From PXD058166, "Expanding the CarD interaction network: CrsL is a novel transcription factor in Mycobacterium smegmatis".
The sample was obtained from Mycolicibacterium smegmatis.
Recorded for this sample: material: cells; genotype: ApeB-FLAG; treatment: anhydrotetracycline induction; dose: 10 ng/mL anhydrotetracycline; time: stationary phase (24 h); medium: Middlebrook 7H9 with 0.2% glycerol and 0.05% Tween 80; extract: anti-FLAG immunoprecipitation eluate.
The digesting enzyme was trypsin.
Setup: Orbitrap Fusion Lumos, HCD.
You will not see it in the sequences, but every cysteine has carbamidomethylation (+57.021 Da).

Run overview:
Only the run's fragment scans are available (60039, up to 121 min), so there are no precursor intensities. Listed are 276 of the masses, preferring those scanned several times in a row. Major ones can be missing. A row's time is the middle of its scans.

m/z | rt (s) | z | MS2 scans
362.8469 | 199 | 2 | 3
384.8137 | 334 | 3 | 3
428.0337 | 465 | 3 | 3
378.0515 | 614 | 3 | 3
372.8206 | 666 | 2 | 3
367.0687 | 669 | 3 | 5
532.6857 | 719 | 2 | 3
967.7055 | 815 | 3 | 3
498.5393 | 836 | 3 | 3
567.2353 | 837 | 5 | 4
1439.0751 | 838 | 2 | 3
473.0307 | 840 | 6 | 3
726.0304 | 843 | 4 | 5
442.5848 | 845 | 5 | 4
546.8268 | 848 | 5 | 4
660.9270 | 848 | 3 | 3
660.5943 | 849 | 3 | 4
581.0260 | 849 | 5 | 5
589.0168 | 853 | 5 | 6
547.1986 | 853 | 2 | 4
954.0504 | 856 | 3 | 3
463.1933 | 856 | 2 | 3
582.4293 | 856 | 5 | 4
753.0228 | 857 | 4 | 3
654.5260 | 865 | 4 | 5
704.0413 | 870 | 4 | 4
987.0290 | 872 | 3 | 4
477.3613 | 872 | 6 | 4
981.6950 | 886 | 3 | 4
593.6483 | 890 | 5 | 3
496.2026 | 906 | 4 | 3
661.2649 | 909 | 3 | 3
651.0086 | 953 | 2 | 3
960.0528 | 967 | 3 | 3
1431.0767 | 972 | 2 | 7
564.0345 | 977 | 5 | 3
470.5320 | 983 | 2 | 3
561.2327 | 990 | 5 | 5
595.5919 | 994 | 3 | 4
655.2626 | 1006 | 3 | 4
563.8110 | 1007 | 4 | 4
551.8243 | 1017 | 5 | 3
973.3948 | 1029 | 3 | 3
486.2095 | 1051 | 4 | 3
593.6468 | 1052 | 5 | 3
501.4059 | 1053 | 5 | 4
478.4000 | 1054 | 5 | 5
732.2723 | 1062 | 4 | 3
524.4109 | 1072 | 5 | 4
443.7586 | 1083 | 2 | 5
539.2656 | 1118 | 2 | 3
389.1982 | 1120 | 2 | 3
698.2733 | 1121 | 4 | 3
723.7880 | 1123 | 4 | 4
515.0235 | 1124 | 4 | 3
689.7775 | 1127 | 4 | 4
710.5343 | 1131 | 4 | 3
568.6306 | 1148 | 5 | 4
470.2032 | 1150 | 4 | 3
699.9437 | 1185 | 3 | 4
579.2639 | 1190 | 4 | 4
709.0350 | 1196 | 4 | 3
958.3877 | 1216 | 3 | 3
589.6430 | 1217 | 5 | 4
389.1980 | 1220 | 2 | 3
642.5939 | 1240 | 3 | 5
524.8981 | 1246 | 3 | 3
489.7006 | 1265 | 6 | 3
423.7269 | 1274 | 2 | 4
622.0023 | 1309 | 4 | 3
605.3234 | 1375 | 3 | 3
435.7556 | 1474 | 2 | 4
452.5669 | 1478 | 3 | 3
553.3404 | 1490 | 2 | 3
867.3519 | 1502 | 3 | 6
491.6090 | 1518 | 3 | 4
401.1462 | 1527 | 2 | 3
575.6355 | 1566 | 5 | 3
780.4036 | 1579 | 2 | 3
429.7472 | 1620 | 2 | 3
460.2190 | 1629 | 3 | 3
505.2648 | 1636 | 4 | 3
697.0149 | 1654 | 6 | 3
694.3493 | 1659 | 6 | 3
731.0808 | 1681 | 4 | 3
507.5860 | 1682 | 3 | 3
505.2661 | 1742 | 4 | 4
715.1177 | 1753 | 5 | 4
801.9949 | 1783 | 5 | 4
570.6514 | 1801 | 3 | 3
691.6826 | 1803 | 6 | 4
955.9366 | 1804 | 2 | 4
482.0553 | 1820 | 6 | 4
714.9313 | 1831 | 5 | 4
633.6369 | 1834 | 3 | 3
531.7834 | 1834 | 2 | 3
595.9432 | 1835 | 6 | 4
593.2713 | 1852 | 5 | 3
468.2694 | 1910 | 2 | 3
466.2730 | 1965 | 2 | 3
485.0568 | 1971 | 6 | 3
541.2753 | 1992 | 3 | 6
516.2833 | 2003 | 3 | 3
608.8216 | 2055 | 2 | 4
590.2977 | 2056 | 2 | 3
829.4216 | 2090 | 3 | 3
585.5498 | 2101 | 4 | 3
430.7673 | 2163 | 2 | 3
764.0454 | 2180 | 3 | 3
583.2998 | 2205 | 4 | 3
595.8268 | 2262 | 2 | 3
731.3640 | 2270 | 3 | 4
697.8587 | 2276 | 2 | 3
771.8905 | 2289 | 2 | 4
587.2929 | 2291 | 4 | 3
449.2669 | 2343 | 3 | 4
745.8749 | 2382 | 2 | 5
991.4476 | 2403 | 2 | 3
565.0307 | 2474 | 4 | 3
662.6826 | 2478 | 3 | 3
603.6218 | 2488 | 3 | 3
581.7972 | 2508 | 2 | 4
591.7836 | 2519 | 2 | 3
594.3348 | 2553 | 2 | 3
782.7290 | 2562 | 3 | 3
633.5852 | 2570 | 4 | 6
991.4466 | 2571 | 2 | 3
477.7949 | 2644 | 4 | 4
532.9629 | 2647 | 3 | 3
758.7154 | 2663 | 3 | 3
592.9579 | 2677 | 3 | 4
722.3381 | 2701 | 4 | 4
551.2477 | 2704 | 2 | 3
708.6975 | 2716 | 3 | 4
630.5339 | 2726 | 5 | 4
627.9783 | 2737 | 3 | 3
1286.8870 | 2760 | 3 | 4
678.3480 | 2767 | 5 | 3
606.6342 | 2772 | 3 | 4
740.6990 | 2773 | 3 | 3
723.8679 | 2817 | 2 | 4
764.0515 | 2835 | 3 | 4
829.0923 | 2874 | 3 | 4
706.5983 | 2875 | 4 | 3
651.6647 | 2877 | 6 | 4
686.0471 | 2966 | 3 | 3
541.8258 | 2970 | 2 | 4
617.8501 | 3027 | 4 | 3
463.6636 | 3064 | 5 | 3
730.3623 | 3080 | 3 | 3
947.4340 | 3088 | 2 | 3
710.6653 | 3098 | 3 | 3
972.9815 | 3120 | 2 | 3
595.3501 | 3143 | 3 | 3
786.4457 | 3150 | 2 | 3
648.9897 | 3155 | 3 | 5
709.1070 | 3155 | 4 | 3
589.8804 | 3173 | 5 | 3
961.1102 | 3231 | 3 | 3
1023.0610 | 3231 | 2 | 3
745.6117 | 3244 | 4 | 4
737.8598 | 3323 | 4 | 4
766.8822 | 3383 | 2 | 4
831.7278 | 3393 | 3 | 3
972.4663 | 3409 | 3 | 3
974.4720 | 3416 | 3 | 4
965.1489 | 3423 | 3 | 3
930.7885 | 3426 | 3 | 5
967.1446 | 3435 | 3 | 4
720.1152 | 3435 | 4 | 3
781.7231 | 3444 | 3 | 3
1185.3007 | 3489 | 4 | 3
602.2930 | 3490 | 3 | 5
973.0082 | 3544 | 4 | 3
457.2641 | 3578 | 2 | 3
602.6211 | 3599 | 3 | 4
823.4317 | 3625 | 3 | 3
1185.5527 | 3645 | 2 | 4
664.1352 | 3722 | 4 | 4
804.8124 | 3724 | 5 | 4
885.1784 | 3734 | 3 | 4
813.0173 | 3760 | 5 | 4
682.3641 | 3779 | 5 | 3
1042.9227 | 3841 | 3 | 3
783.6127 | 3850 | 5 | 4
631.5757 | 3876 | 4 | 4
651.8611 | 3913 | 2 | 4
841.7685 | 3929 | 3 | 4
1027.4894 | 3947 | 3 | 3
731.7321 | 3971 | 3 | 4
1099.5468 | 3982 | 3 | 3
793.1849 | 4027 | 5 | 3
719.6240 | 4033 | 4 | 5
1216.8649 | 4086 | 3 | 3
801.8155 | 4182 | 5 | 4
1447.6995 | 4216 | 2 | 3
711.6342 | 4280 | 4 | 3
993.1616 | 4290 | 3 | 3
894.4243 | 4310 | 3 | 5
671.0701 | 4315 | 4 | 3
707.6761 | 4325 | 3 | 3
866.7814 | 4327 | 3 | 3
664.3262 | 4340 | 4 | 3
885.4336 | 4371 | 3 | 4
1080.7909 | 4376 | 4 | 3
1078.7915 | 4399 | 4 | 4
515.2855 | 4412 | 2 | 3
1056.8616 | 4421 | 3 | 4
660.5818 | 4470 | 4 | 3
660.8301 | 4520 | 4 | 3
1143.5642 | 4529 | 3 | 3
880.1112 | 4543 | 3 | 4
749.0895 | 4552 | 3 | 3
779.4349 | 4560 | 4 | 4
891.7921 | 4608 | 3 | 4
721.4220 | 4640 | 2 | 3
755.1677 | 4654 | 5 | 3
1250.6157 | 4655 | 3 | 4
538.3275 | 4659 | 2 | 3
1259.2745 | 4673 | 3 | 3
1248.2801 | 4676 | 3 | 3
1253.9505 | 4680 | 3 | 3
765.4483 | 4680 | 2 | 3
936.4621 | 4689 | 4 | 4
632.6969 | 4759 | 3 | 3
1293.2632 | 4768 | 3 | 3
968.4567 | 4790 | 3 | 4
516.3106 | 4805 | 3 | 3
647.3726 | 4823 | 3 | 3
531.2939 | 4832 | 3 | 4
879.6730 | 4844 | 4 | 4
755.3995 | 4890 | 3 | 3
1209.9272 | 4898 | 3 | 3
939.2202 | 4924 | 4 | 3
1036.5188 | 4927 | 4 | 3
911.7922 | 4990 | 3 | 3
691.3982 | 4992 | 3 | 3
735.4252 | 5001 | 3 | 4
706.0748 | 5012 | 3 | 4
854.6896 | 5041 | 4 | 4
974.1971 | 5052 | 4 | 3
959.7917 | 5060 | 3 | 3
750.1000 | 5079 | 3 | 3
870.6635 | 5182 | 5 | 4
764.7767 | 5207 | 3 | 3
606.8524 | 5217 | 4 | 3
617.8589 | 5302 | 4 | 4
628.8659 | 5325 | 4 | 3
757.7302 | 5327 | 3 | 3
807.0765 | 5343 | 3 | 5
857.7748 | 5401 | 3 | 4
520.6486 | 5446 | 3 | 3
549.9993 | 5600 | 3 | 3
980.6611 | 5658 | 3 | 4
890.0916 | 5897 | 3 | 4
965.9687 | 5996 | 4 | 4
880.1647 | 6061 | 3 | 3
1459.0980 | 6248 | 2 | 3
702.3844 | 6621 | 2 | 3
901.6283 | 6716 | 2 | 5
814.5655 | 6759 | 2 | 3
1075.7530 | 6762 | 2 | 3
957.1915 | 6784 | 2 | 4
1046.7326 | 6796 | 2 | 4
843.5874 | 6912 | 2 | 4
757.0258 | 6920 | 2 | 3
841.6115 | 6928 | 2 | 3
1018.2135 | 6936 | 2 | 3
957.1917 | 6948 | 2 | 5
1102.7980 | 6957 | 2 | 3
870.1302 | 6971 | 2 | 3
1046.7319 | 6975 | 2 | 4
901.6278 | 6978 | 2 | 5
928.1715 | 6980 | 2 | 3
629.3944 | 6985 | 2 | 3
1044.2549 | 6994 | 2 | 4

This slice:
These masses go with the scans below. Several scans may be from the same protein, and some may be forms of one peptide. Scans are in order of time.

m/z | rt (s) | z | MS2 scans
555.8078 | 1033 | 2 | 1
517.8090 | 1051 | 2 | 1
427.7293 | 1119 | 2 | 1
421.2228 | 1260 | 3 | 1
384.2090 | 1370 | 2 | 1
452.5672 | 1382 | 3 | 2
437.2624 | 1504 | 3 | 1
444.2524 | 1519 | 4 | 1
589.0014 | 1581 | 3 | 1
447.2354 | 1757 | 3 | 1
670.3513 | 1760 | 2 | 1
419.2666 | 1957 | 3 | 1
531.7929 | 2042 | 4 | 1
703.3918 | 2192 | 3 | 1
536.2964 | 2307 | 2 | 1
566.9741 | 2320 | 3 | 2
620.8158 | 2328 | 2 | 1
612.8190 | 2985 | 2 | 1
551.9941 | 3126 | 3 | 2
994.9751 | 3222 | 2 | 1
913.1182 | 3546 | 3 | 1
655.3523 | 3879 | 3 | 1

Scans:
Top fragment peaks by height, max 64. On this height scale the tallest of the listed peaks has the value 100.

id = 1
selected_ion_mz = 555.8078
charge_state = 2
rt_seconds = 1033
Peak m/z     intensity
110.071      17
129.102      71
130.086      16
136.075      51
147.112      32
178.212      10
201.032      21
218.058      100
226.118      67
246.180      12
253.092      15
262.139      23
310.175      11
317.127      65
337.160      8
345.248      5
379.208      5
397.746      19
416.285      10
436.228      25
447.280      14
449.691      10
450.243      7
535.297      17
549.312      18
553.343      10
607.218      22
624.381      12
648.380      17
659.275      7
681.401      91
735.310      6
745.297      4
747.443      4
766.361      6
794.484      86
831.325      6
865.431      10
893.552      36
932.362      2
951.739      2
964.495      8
Match: GCVLGAHAVVK [high, 99%]
Peak annotations:
m/z 110.071: immonium H
m/z 129.102: y1-H2O
m/z 130.086: y1-NH3
m/z 147.112: y1
m/z 218.058: b2
m/z 246.180: y2
m/z 317.127: b3
m/z 337.160: internal GAHA
m/z 345.248: y3
m/z 379.208: internal LGAH
m/z 397.746: y8²⁺
m/z 416.285: y4
m/z 447.280: y9²⁺
m/z 553.343: y5
m/z 624.381: y6
m/z 681.401: y7
m/z 766.361: b8
m/z 794.484: y8
m/z 865.431: b9
m/z 893.552: y9
m/z 964.495: b10

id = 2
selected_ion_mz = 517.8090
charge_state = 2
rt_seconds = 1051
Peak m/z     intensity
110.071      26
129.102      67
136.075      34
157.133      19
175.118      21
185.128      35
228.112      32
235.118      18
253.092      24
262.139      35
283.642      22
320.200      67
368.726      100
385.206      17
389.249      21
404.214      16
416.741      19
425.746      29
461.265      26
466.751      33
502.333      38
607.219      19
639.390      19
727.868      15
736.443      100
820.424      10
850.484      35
Match: LANPHIITR [high, 99%]
Peak annotations:
m/z 110.071: immonium H
m/z 157.133: a2
m/z 175.118: y1
m/z 185.128: b2
m/z 235.118: internal PH
m/z 320.200: y5²⁺
m/z 368.726: y6²⁺
m/z 389.249: y3
m/z 416.741: y7-H2O²⁺
m/z 425.746: y7²⁺
m/z 461.265: y8²⁺
m/z 502.333: y4
m/z 639.390: y5
m/z 736.443: y6
m/z 850.484: y7

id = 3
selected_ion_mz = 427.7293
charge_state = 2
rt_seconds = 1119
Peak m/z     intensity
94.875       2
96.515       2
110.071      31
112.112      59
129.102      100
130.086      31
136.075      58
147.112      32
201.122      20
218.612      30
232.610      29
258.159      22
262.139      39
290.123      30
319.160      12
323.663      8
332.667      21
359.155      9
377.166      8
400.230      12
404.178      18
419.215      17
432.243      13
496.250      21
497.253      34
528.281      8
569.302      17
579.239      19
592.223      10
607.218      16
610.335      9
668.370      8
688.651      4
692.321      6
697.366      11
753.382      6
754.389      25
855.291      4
Match: WVHIGDK [high, 99%]
Peak annotations:
m/z 110.071: immonium H
m/z 129.102: y1-H2O
m/z 130.086: y1-NH3
m/z 147.112: y1
m/z 258.159: a2
m/z 262.139: y2
m/z 319.160: y3
m/z 419.215: precursor-NH3²⁺
m/z 432.243: y4
m/z 569.302: y5
m/z 668.370: y6

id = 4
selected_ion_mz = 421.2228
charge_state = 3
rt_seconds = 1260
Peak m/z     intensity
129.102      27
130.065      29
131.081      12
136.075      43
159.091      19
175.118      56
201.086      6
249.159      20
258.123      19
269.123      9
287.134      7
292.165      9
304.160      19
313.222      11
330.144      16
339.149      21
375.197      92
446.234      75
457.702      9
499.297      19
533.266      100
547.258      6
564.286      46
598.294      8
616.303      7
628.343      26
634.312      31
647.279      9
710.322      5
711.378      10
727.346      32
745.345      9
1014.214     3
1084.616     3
Match: KLAWETSAAER [high, 99%]
Peak annotations:
m/z 159.091: immonium W
m/z 175.118: y1
m/z 201.086: internal AE
m/z 258.123: internal AW
m/z 287.134: y2-NH3
m/z 304.160: y2
m/z 313.222: b3
m/z 375.197: y3
m/z 446.234: y4
m/z 499.297: b4
m/z 533.266: y5
m/z 616.303: y6-H2O
m/z 628.343: b5
m/z 634.312: y6
m/z 711.378: b6-H2O
m/z 745.345: y7-H2O

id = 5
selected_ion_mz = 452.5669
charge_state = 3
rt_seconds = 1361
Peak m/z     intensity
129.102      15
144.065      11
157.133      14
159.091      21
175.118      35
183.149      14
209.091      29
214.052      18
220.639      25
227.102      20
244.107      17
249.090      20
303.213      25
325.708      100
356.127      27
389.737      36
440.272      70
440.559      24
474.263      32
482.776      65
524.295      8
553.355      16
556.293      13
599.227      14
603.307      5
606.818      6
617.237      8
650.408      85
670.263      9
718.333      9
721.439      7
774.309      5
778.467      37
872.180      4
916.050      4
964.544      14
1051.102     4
Match: (ac)-TTM(ox)WGAPIHKR [high, 99%]
Peak annotations:
m/z 144.065: b1
m/z 159.091: immonium W
m/z 175.118: y1
m/z 220.639: y3²⁺
m/z 227.102: b2-H2O
m/z 244.107: internal WG
m/z 249.090: internal TM(ox)
m/z 303.213: y2
m/z 325.708: y5²⁺
m/z 389.737: y7²⁺
m/z 440.272: y3
m/z 474.263: y8-NH3²⁺
m/z 482.776: y8²⁺
m/z 524.295: y9-CH4SO²⁺
m/z 553.355: y4
m/z 556.293: y9²⁺
m/z 606.818: y10²⁺
m/z 617.237: b5-H2O
m/z 650.408: y5
m/z 721.439: y6
m/z 778.467: y7
m/z 964.544: y8

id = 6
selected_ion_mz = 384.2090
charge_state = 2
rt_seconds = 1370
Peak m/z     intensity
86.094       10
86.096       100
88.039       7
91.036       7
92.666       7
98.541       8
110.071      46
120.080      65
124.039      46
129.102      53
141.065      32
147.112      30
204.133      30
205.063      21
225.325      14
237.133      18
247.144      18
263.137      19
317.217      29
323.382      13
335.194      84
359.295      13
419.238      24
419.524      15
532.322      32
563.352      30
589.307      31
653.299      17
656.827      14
Match: GM(ox)VFLGK [fairly high, 95%]
Peak annotations:
m/z 86.096: immonium L/I
m/z 120.080: immonium F
m/z 129.102: y1-H2O
m/z 141.065: b2-CH4SO
m/z 147.112: y1
m/z 204.133: y2
m/z 205.063: b2
m/z 317.217: y3
m/z 563.352: y5

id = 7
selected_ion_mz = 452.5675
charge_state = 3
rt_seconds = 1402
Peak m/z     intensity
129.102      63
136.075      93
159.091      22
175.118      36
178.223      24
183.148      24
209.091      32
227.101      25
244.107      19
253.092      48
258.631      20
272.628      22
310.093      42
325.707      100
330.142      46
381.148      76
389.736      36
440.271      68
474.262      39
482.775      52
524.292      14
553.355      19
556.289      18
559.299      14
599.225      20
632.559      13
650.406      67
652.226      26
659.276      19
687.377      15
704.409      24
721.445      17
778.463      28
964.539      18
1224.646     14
Same precursor as scan 5. Recurring here: that scan's y5, y5²⁺, y6, y7, y7²⁺, y8, y8²⁺ and y9²⁺.
Match: (ac)-TTM(ox)WGAPIHKR [high, 99%]
Peak annotations:
m/z 159.091: immonium W
m/z 175.118: y1
m/z 227.101: b2-H2O
m/z 244.107: internal WG
m/z 325.707: y5²⁺
m/z 389.736: y7²⁺
m/z 440.271: y3
m/z 474.262: y8-NH3²⁺
m/z 482.775: y8²⁺
m/z 524.292: y9-CH4SO²⁺
m/z 553.355: y4
m/z 556.289: y9²⁺
m/z 650.406: y5
m/z 721.445: y6
m/z 778.463: y7
m/z 964.539: y8

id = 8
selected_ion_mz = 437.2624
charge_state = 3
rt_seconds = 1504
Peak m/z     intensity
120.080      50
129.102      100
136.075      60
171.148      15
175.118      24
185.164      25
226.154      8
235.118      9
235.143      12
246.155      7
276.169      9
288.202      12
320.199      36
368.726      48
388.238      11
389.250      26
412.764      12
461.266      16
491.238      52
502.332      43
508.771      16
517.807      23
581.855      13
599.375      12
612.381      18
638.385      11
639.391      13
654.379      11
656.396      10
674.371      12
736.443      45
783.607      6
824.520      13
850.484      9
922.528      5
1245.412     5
Relative to scan 2, this peptide measures about 275.16 Da heavier. Shared peaks include that scan's y1, y4, y5, y5²⁺, y6, y6²⁺ and y7.
Match: FKLANPHIITR [high, 99%]
Peak annotations:
m/z 120.080: immonium F
m/z 175.118: y1
m/z 235.118: internal PH
m/z 276.169: b2
m/z 320.199: y5²⁺
m/z 368.726: y6²⁺
m/z 388.238: y10³⁺
m/z 389.250: b3
m/z 461.266: b8²⁺
m/z 502.332: y4
m/z 517.807: b9²⁺
m/z 581.855: y10²⁺
m/z 639.391: y5
m/z 736.443: y6
m/z 850.484: y7

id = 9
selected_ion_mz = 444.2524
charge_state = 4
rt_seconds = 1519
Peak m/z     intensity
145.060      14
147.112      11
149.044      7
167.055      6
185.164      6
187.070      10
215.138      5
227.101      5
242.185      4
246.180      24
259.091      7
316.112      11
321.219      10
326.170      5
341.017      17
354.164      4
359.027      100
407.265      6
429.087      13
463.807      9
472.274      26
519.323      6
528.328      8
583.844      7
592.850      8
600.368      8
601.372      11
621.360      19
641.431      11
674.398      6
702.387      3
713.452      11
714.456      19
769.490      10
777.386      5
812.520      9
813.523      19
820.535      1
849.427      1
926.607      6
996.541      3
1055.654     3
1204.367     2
Match: GDIPDHSIAVGAPAKVVK [low, 60%]
Peak annotations:
m/z 145.060: a2
m/z 147.112: y1
m/z 246.180: y2
m/z 321.219: y6²⁺
m/z 641.431: y6
m/z 769.490: y8
Probably co-isolated: SGEEIVLKPEVK/3 at m/z 443.25, with y4 472.274, y5 600.368, y6 713.452, y7 812.520

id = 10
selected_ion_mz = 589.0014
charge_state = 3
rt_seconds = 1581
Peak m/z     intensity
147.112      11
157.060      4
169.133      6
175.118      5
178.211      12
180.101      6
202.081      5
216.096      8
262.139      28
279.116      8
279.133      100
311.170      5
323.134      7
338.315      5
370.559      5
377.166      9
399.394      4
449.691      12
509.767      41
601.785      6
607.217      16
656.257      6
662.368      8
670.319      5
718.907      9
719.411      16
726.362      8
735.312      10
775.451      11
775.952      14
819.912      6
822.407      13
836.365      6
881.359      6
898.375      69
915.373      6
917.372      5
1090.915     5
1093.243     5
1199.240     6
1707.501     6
Match: NTLIGRGCVLGAHAVVK [fairly high, 85%]
Peak annotations:
m/z 147.112: y1
m/z 216.096: b2
m/z 311.170: b3-H2O
m/z 662.368: y13²⁺
m/z 718.907: y14²⁺
m/z 775.451: y15²⁺
m/z 775.952: y15²⁺ 13C

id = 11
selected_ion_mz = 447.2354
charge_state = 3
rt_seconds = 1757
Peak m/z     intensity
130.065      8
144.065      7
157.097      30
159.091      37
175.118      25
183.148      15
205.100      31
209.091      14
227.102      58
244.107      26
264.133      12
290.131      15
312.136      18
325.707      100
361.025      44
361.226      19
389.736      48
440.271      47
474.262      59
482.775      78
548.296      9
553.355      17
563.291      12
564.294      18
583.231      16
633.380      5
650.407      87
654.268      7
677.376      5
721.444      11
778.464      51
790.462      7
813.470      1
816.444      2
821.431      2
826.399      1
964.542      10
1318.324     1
Against scan 5, the neutral mass is about 15.99 Da lighter. Recurring here: scan 5's y4, y5, y5²⁺, y6, y7, y7²⁺, y8 and y8²⁺. Shifted by that mass, divided by the ion's charge: that scan's y9²⁺ to 548.296.
Match: (ac)-TTMWGAPIHKR [high, 99%]
Peak annotations:
m/z 144.065: b1
m/z 159.091: immonium W
m/z 175.118: y1
m/z 227.102: b2-H2O
m/z 244.107: internal WG
m/z 325.707: y5²⁺
m/z 361.226: y6²⁺
m/z 389.736: y7²⁺
m/z 440.271: y3
m/z 474.262: y8-NH3²⁺
m/z 482.775: y8²⁺
m/z 548.296: y9²⁺
m/z 553.355: y4
m/z 633.380: y5-NH3
m/z 650.407: y5
m/z 721.444: y6
m/z 778.464: y7
m/z 964.542: y8

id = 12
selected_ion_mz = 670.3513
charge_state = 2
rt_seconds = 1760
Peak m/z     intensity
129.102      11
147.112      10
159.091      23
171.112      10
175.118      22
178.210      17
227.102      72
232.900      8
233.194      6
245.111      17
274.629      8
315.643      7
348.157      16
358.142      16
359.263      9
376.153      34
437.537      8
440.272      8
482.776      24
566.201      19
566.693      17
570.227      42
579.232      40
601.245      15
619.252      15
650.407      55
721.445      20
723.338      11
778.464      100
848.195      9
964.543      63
Same neutral mass as scan 11, at another charge and at about the same time. Recurring here: scan 11's y1, y3, y5, y6, y7, y8 and y8²⁺.
Match: (ac)-TTMWGAPIHKR [high, 99%]
Peak annotations:
m/z 159.091: immonium W
m/z 175.118: y1
m/z 227.102: b2-H2O
m/z 245.111: b2
m/z 348.157: a3
m/z 358.142: b3-H2O
m/z 376.153: b3
m/z 440.272: y3
m/z 482.776: y8²⁺
m/z 601.245: b5-H2O
m/z 619.252: b5
m/z 650.407: y5
m/z 721.445: y6
m/z 778.464: y7
m/z 964.543: y8

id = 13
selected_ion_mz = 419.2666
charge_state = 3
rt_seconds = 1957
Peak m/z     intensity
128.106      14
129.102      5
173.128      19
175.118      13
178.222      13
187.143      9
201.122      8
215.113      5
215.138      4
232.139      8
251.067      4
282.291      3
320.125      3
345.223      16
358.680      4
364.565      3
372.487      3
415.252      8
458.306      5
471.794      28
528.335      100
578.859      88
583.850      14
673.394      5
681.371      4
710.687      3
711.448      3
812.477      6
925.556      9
Match: VTILRNTLIGR [high, 99%]
Peak annotations:
m/z 173.128: a2
m/z 175.118: y1
m/z 187.143: internal TI-CO
m/z 201.122: b2
m/z 215.113: y2-NH3
m/z 215.138: internal TI
m/z 232.139: y2
m/z 345.223: y3
m/z 415.252: y7²⁺
m/z 458.306: y4
m/z 471.794: y8²⁺
m/z 528.335: y9²⁺
m/z 578.859: y10²⁺
m/z 673.394: y6
m/z 812.477: y7-NH3
m/z 925.556: y8-NH3

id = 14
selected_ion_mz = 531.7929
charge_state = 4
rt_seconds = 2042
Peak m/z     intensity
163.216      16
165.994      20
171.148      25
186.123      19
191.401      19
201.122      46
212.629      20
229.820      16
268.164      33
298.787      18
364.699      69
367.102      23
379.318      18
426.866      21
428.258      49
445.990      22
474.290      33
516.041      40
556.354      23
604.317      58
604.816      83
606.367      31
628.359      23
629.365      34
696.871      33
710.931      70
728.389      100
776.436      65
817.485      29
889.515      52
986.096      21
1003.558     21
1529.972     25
Match: M(ox)DDINVPIKDQGIIKGPVR [fairly high, 90%]
Peak annotations:
m/z 186.123: y3²⁺
m/z 428.258: y4
m/z 474.290: y13³⁺
m/z 556.354: y5
m/z 710.931: y13²⁺
m/z 817.485: y15²⁺

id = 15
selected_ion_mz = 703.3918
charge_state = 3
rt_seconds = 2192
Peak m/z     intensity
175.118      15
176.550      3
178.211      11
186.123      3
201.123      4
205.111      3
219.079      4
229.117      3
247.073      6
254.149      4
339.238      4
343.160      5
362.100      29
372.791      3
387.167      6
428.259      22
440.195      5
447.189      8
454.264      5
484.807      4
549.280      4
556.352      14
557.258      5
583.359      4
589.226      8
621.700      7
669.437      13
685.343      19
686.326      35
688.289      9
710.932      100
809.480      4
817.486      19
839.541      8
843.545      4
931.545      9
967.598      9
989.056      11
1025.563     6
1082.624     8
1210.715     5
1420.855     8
Relative to scan 14, the neutral mass is about 15.99 Da lighter. Shared peaks include that scan's y3²⁺, y4, y5, y13²⁺ and y15²⁺.
Match: MDDINVPIKDQGIIKGPVR [high, 99%]
Peak annotations:
m/z 175.118: y1
m/z 186.123: y3²⁺
m/z 201.123: internal DI-CO
m/z 219.079: a2
m/z 229.117: internal DI
m/z 247.073: b2
m/z 254.149: internal GPV
m/z 339.238: internal PIK
m/z 343.160: internal DIN
m/z 362.100: b3
m/z 428.259: y4
m/z 454.264: internal PIKD
m/z 556.352: y5
m/z 589.226: b5
m/z 669.437: y6
m/z 688.289: b6
m/z 710.932: y13²⁺
m/z 817.486: y15²⁺
m/z 839.541: y8
m/z 931.545: y17²⁺
m/z 967.598: y9
m/z 989.056: y18²⁺
m/z 1082.624: y10
m/z 1210.715: y11
m/z 1420.855: y13

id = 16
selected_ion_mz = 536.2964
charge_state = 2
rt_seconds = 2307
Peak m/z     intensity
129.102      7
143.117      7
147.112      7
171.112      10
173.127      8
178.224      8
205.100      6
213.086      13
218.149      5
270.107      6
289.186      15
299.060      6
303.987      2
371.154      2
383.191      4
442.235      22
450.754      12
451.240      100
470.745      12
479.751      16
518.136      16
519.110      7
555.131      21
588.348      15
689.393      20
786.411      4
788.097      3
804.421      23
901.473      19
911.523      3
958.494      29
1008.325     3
Match: IGPDTWIAAK [high, 99%]
Peak annotations:
m/z 129.102: y1-H2O
m/z 143.117: a2
m/z 147.112: y1
m/z 171.112: b2
m/z 213.086: internal PD
m/z 218.149: y2
m/z 270.107: internal GPD
m/z 289.186: y3
m/z 371.154: internal GPDT
m/z 383.191: b4
m/z 442.235: y8-H2O²⁺
m/z 451.240: y8²⁺
m/z 470.745: y9-H2O²⁺
m/z 479.751: y9²⁺
m/z 588.348: y5
m/z 689.393: y6
m/z 786.411: y7-H2O
m/z 804.421: y7
m/z 901.473: y8
m/z 958.494: y9

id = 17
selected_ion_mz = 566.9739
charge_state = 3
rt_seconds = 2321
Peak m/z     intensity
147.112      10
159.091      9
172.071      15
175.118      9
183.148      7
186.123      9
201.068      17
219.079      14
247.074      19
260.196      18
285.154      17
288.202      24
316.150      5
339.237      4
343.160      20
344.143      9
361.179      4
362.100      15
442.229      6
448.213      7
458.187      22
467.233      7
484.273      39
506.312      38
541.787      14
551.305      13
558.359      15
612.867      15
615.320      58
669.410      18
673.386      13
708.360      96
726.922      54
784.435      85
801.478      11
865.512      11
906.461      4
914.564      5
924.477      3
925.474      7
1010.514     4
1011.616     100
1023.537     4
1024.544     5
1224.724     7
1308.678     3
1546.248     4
Compared with scan 15, this peptide measures about 409.25 Da lighter. Recurring here: that scan's b2 and b3. Shifted by that mass, divided by the ion's charge: scan 15's y10 to 673.386 (y6 here), y11 to 801.478 (y7 here), y13 to 1011.616 (y9 here), y13²⁺ to 506.312 (y9²⁺ here), y15²⁺ to 612.867 (y11²⁺ here).
Match: MDDINVPIKDQGIIK [high, 99%]
Peak annotations:
m/z 147.112: y1
m/z 219.079: a2
m/z 247.074: b2
m/z 260.196: y2
m/z 339.237: internal PIK
m/z 343.160: internal DIN
m/z 344.143: internal DDI
m/z 362.100: b3
m/z 442.229: internal DINV
m/z 458.187: internal DDIN
m/z 506.312: y9²⁺
m/z 558.359: y5
m/z 612.867: y11²⁺
m/z 669.410: y12²⁺
m/z 673.386: y6
m/z 726.922: y13²⁺
m/z 784.435: y14²⁺
m/z 801.478: y7
m/z 914.564: y8
m/z 1011.616: y9
m/z 1224.724: y11

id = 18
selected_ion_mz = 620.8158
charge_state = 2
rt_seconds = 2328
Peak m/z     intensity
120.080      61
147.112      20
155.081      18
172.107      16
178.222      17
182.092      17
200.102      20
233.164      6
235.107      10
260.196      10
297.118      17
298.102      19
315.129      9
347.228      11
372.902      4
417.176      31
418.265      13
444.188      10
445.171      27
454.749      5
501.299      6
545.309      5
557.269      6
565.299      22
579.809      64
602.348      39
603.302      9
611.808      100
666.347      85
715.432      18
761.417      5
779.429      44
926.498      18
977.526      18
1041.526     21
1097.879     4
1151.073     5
Match: QADFLTM(ox)ASLK [high, 99%]
Peak annotations:
m/z 120.080: immonium F
m/z 147.112: y1
m/z 172.107: a2
m/z 182.092: b2-H2O
m/z 200.102: b2
m/z 260.196: y2
m/z 297.118: b3-H2O
m/z 298.102: b3-NH3
m/z 315.129: b3
m/z 347.228: y3
m/z 418.265: y4
m/z 444.188: b4-H2O
m/z 445.171: b4-NH3
m/z 454.749: y8-H2O²⁺
m/z 501.299: y5-CH4SO
m/z 557.269: b5-H2O
m/z 565.299: y5
m/z 602.348: y6-CH4SO
m/z 611.808: precursor-H2O²⁺
m/z 666.347: y6
m/z 715.432: y7-CH4SO
m/z 761.417: y7-H2O
m/z 779.429: y7
m/z 926.498: y8
m/z 977.526: y9-CH4SO
m/z 1041.526: y9

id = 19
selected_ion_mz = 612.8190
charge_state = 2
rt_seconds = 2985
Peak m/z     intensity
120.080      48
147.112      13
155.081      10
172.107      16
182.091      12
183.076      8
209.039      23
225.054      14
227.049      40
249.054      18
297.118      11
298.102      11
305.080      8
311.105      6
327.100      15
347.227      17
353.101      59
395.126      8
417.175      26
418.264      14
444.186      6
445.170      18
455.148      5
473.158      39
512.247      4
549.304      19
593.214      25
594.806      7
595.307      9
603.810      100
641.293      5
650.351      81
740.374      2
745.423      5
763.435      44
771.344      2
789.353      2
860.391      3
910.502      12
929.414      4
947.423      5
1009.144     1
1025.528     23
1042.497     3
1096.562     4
Compared with scan 18, the neutral mass is about 15.99 Da lighter. The peaks in common include that scan's y1, y3 and y4. Moved by the same mass: that scan's y5 to 549.304, y6 to 650.351, y7 to 763.435, y8 to 910.502, y9 to 1025.528.
Match: QADFLTMASLK [high, 99%]
Peak annotations:
m/z 120.080: immonium F
m/z 147.112: y1
m/z 172.107: a2
m/z 182.091: b2-H2O
m/z 183.076: b2-NH3
m/z 297.118: b3-H2O
m/z 298.102: b3-NH3
m/z 347.227: y3
m/z 418.264: y4
m/z 444.186: b4-H2O
m/z 445.170: b4-NH3
m/z 549.304: y5
m/z 603.810: precursor-H2O²⁺
m/z 650.351: y6
m/z 745.423: y7-H2O
m/z 763.435: y7
m/z 789.353: b7-H2O
m/z 860.391: b8-H2O
m/z 910.502: y8
m/z 947.423: b9-H2O
m/z 1025.528: y9
m/z 1096.562: y10

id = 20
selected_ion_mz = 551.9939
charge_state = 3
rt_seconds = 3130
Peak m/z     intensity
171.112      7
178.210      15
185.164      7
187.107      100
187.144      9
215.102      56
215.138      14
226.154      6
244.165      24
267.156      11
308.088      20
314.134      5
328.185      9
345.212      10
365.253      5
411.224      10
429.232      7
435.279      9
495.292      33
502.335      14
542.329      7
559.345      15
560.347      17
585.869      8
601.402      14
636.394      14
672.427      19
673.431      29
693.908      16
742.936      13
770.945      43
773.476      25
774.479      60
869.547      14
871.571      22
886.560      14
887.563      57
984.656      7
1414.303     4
Against scan 16, this peptide measures about 582.38 Da heavier. Shared peaks include scan 16's b2. Shifted by that mass, divided by the ion's charge: that scan's y3 to 871.571 (y8 here), y9²⁺ to 770.945 (y14²⁺ here).
Match: IGPDTWIAAKVTILR [high, 99%]
Peak annotations:
m/z 171.112: b2
m/z 365.253: y6²⁺
m/z 495.292: y13³⁺
m/z 502.335: y4
m/z 585.869: y10²⁺
m/z 601.402: y5
m/z 636.394: y11²⁺
m/z 693.908: y12²⁺
m/z 770.945: y14²⁺
m/z 871.571: y8
m/z 984.656: y9
Probably co-isolated: DVLTITLTPK/2 at m/z 550.83, with b2 215.102, y2 244.165, b3 328.185, y3 345.212, b4 429.232, y5 559.345, y6 672.427, y7 773.476, y8 886.560

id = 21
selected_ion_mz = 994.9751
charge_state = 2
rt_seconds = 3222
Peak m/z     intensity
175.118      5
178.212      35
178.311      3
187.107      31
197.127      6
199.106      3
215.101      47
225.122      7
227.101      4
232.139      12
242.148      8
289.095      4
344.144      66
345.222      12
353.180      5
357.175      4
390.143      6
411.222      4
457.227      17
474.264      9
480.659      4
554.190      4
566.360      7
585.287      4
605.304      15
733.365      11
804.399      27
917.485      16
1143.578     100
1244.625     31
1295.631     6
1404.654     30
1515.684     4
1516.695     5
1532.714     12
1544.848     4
Match: DVEIQCTPELAQMEIGR [high, 99%]
Peak annotations:
m/z 175.118: y1
m/z 187.107: a2
m/z 199.106: internal TP
m/z 215.101: b2
m/z 227.101: internal PE
m/z 232.139: y2
m/z 242.148: internal IQ
m/z 289.095: internal QC
m/z 344.144: b3
m/z 345.222: y3
m/z 390.143: internal QCT
m/z 411.222: internal PELA
m/z 457.227: b4
m/z 474.264: y4
m/z 585.287: b5
m/z 605.304: y5
m/z 733.365: y6
m/z 804.399: y7
m/z 917.485: y8
m/z 1143.578: y10
m/z 1244.625: y11
m/z 1404.654: y12
m/z 1515.684: b13
m/z 1516.695: b13 13C
m/z 1532.714: y13

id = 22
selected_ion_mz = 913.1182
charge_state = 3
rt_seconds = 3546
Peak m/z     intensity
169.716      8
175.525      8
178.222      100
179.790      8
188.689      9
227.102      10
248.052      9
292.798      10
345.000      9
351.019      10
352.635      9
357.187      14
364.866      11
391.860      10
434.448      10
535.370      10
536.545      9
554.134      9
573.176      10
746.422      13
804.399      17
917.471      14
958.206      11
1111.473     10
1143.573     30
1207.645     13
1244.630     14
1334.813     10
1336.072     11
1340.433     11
Relative to scan 21, this peptide measures about 748.40 Da heavier. Shared peaks include that scan's y7, y8, y10 and y11.
Match: GM(ox)VFLGKDVEIQCTPELAQMEIGR [low, 60%]
Peak annotations:
m/z 804.399: y7
m/z 917.471: y8
m/z 1143.573: y10
m/z 1244.630: y11

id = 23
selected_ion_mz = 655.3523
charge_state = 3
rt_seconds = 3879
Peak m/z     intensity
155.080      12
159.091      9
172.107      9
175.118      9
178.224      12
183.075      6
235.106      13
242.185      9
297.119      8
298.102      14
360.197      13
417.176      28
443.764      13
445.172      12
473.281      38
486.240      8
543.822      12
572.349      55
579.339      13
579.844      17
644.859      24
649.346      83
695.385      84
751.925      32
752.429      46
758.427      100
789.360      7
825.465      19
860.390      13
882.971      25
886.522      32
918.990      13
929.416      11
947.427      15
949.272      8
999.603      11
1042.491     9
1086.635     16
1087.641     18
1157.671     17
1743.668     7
Relative to scan 19, this peptide measures about 739.41 Da heavier. Shifted by that mass: that scan's y1 to 886.522 (y7 here), y3 to 1086.635 (y9 here), y4 to 1157.671 (y10 here).
Match: QADFLTMASLKWVIANR [high, 99%]
Peak annotations:
m/z 159.091: immonium W
m/z 172.107: a2
m/z 175.118: y1
m/z 183.075: b2-NH3
m/z 242.185: internal LK
m/z 297.119: b3-H2O
m/z 298.102: b3-NH3
m/z 360.197: y3
m/z 443.764: y7²⁺
m/z 445.172: b4-NH3
m/z 473.281: y4
m/z 543.822: y9²⁺
m/z 572.349: y5
m/z 579.339: y10²⁺
m/z 579.844: y10²⁺ 13C
m/z 644.859: y11²⁺
m/z 649.346: precursor-H2O³⁺
m/z 695.385: y12²⁺
m/z 751.925: y13²⁺
m/z 752.429: y13²⁺ 13C
m/z 758.427: y6
m/z 789.360: b7-H2O
m/z 825.465: y14²⁺
m/z 860.390: b8-H2O
m/z 882.971: y15²⁺
m/z 886.522: y7
m/z 947.427: b9-H2O
m/z 999.603: y8
m/z 1086.635: y9
m/z 1087.641: y9 13C
m/z 1157.671: y10

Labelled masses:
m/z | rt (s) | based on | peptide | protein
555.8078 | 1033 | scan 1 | GCVLGAHAVVK | Hexapeptide transferase family protein (I7FB24)
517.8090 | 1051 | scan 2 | LANPHIITR | Hexapeptide transferase family protein (I7FB24)
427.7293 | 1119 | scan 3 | WVHIGDK | Hexapeptide transferase family protein (I7FB24)
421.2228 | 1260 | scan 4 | KLAWETSAAER | Hexapeptide transferase family protein (I7FB24)
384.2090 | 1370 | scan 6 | GM(ox)VFLGK | Hexapeptide transferase family protein (I7FB24)
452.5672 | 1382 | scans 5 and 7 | (ac)-TTM(ox)WGAPIHKR | Hexapeptide transferase family protein (I7FB24)
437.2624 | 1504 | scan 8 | FKLANPHIITR | Hexapeptide transferase family protein (I7FB24)
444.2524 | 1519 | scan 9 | GDIPDHSIAVGAPAKVVK (uncertain) | Hexapeptide transferase family protein (I7FB24), if the peptide is right
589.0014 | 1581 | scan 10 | NTLIGRGCVLGAHAVVK | Hexapeptide transferase family protein (I7FB24)
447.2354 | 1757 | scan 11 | (ac)-TTMWGAPIHKR | Hexapeptide transferase family protein (I7FB24)
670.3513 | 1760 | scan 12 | (ac)-TTMWGAPIHKR | Hexapeptide transferase family protein (I7FB24)
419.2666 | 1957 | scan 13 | VTILRNTLIGR | Hexapeptide transferase family protein (I7FB24)
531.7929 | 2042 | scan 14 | M(ox)DDINVPIKDQGIIKGPVR | Hexapeptide transferase family protein (I7FB24)
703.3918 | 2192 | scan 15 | MDDINVPIKDQGIIKGPVR | Hexapeptide transferase family protein (I7FB24)
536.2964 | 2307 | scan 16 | IGPDTWIAAK | Hexapeptide transferase family protein (I7FB24)
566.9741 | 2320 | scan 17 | MDDINVPIKDQGIIK | Hexapeptide transferase family protein (I7FB24)
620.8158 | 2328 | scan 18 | QADFLTM(ox)ASLK | Hexapeptide transferase family protein (I7FB24)
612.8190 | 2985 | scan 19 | QADFLTMASLK | Hexapeptide transferase family protein (I7FB24)
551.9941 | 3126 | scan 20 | IGPDTWIAAKVTILR | Hexapeptide transferase family protein (I7FB24)
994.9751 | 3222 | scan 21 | DVEIQCTPELAQMEIGR | Hexapeptide transferase family protein (I7FB24)
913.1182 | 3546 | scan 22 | GM(ox)VFLGKDVEIQCTPELAQMEIGR (uncertain) | Hexapeptide transferase family protein (I7FB24), if the peptide is right
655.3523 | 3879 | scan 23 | QADFLTMASLKWVIANR | Hexapeptide transferase family protein (I7FB24)

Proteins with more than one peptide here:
- Scans 1, 2, 3, 4, 5, 6, 7, 8, 10, 11, 12, 13, 14, 15, 16, 17, 18, 19, 20, 21 and 23: 16 peptides of Hexapeptide transferase family protein (MSMEI_1024, I7FB24). These scans cover residues 2-12, 23-39, 55-96, 147-197 and 218-228 of its 247 residues. Scans 9 and 22 may belong here too.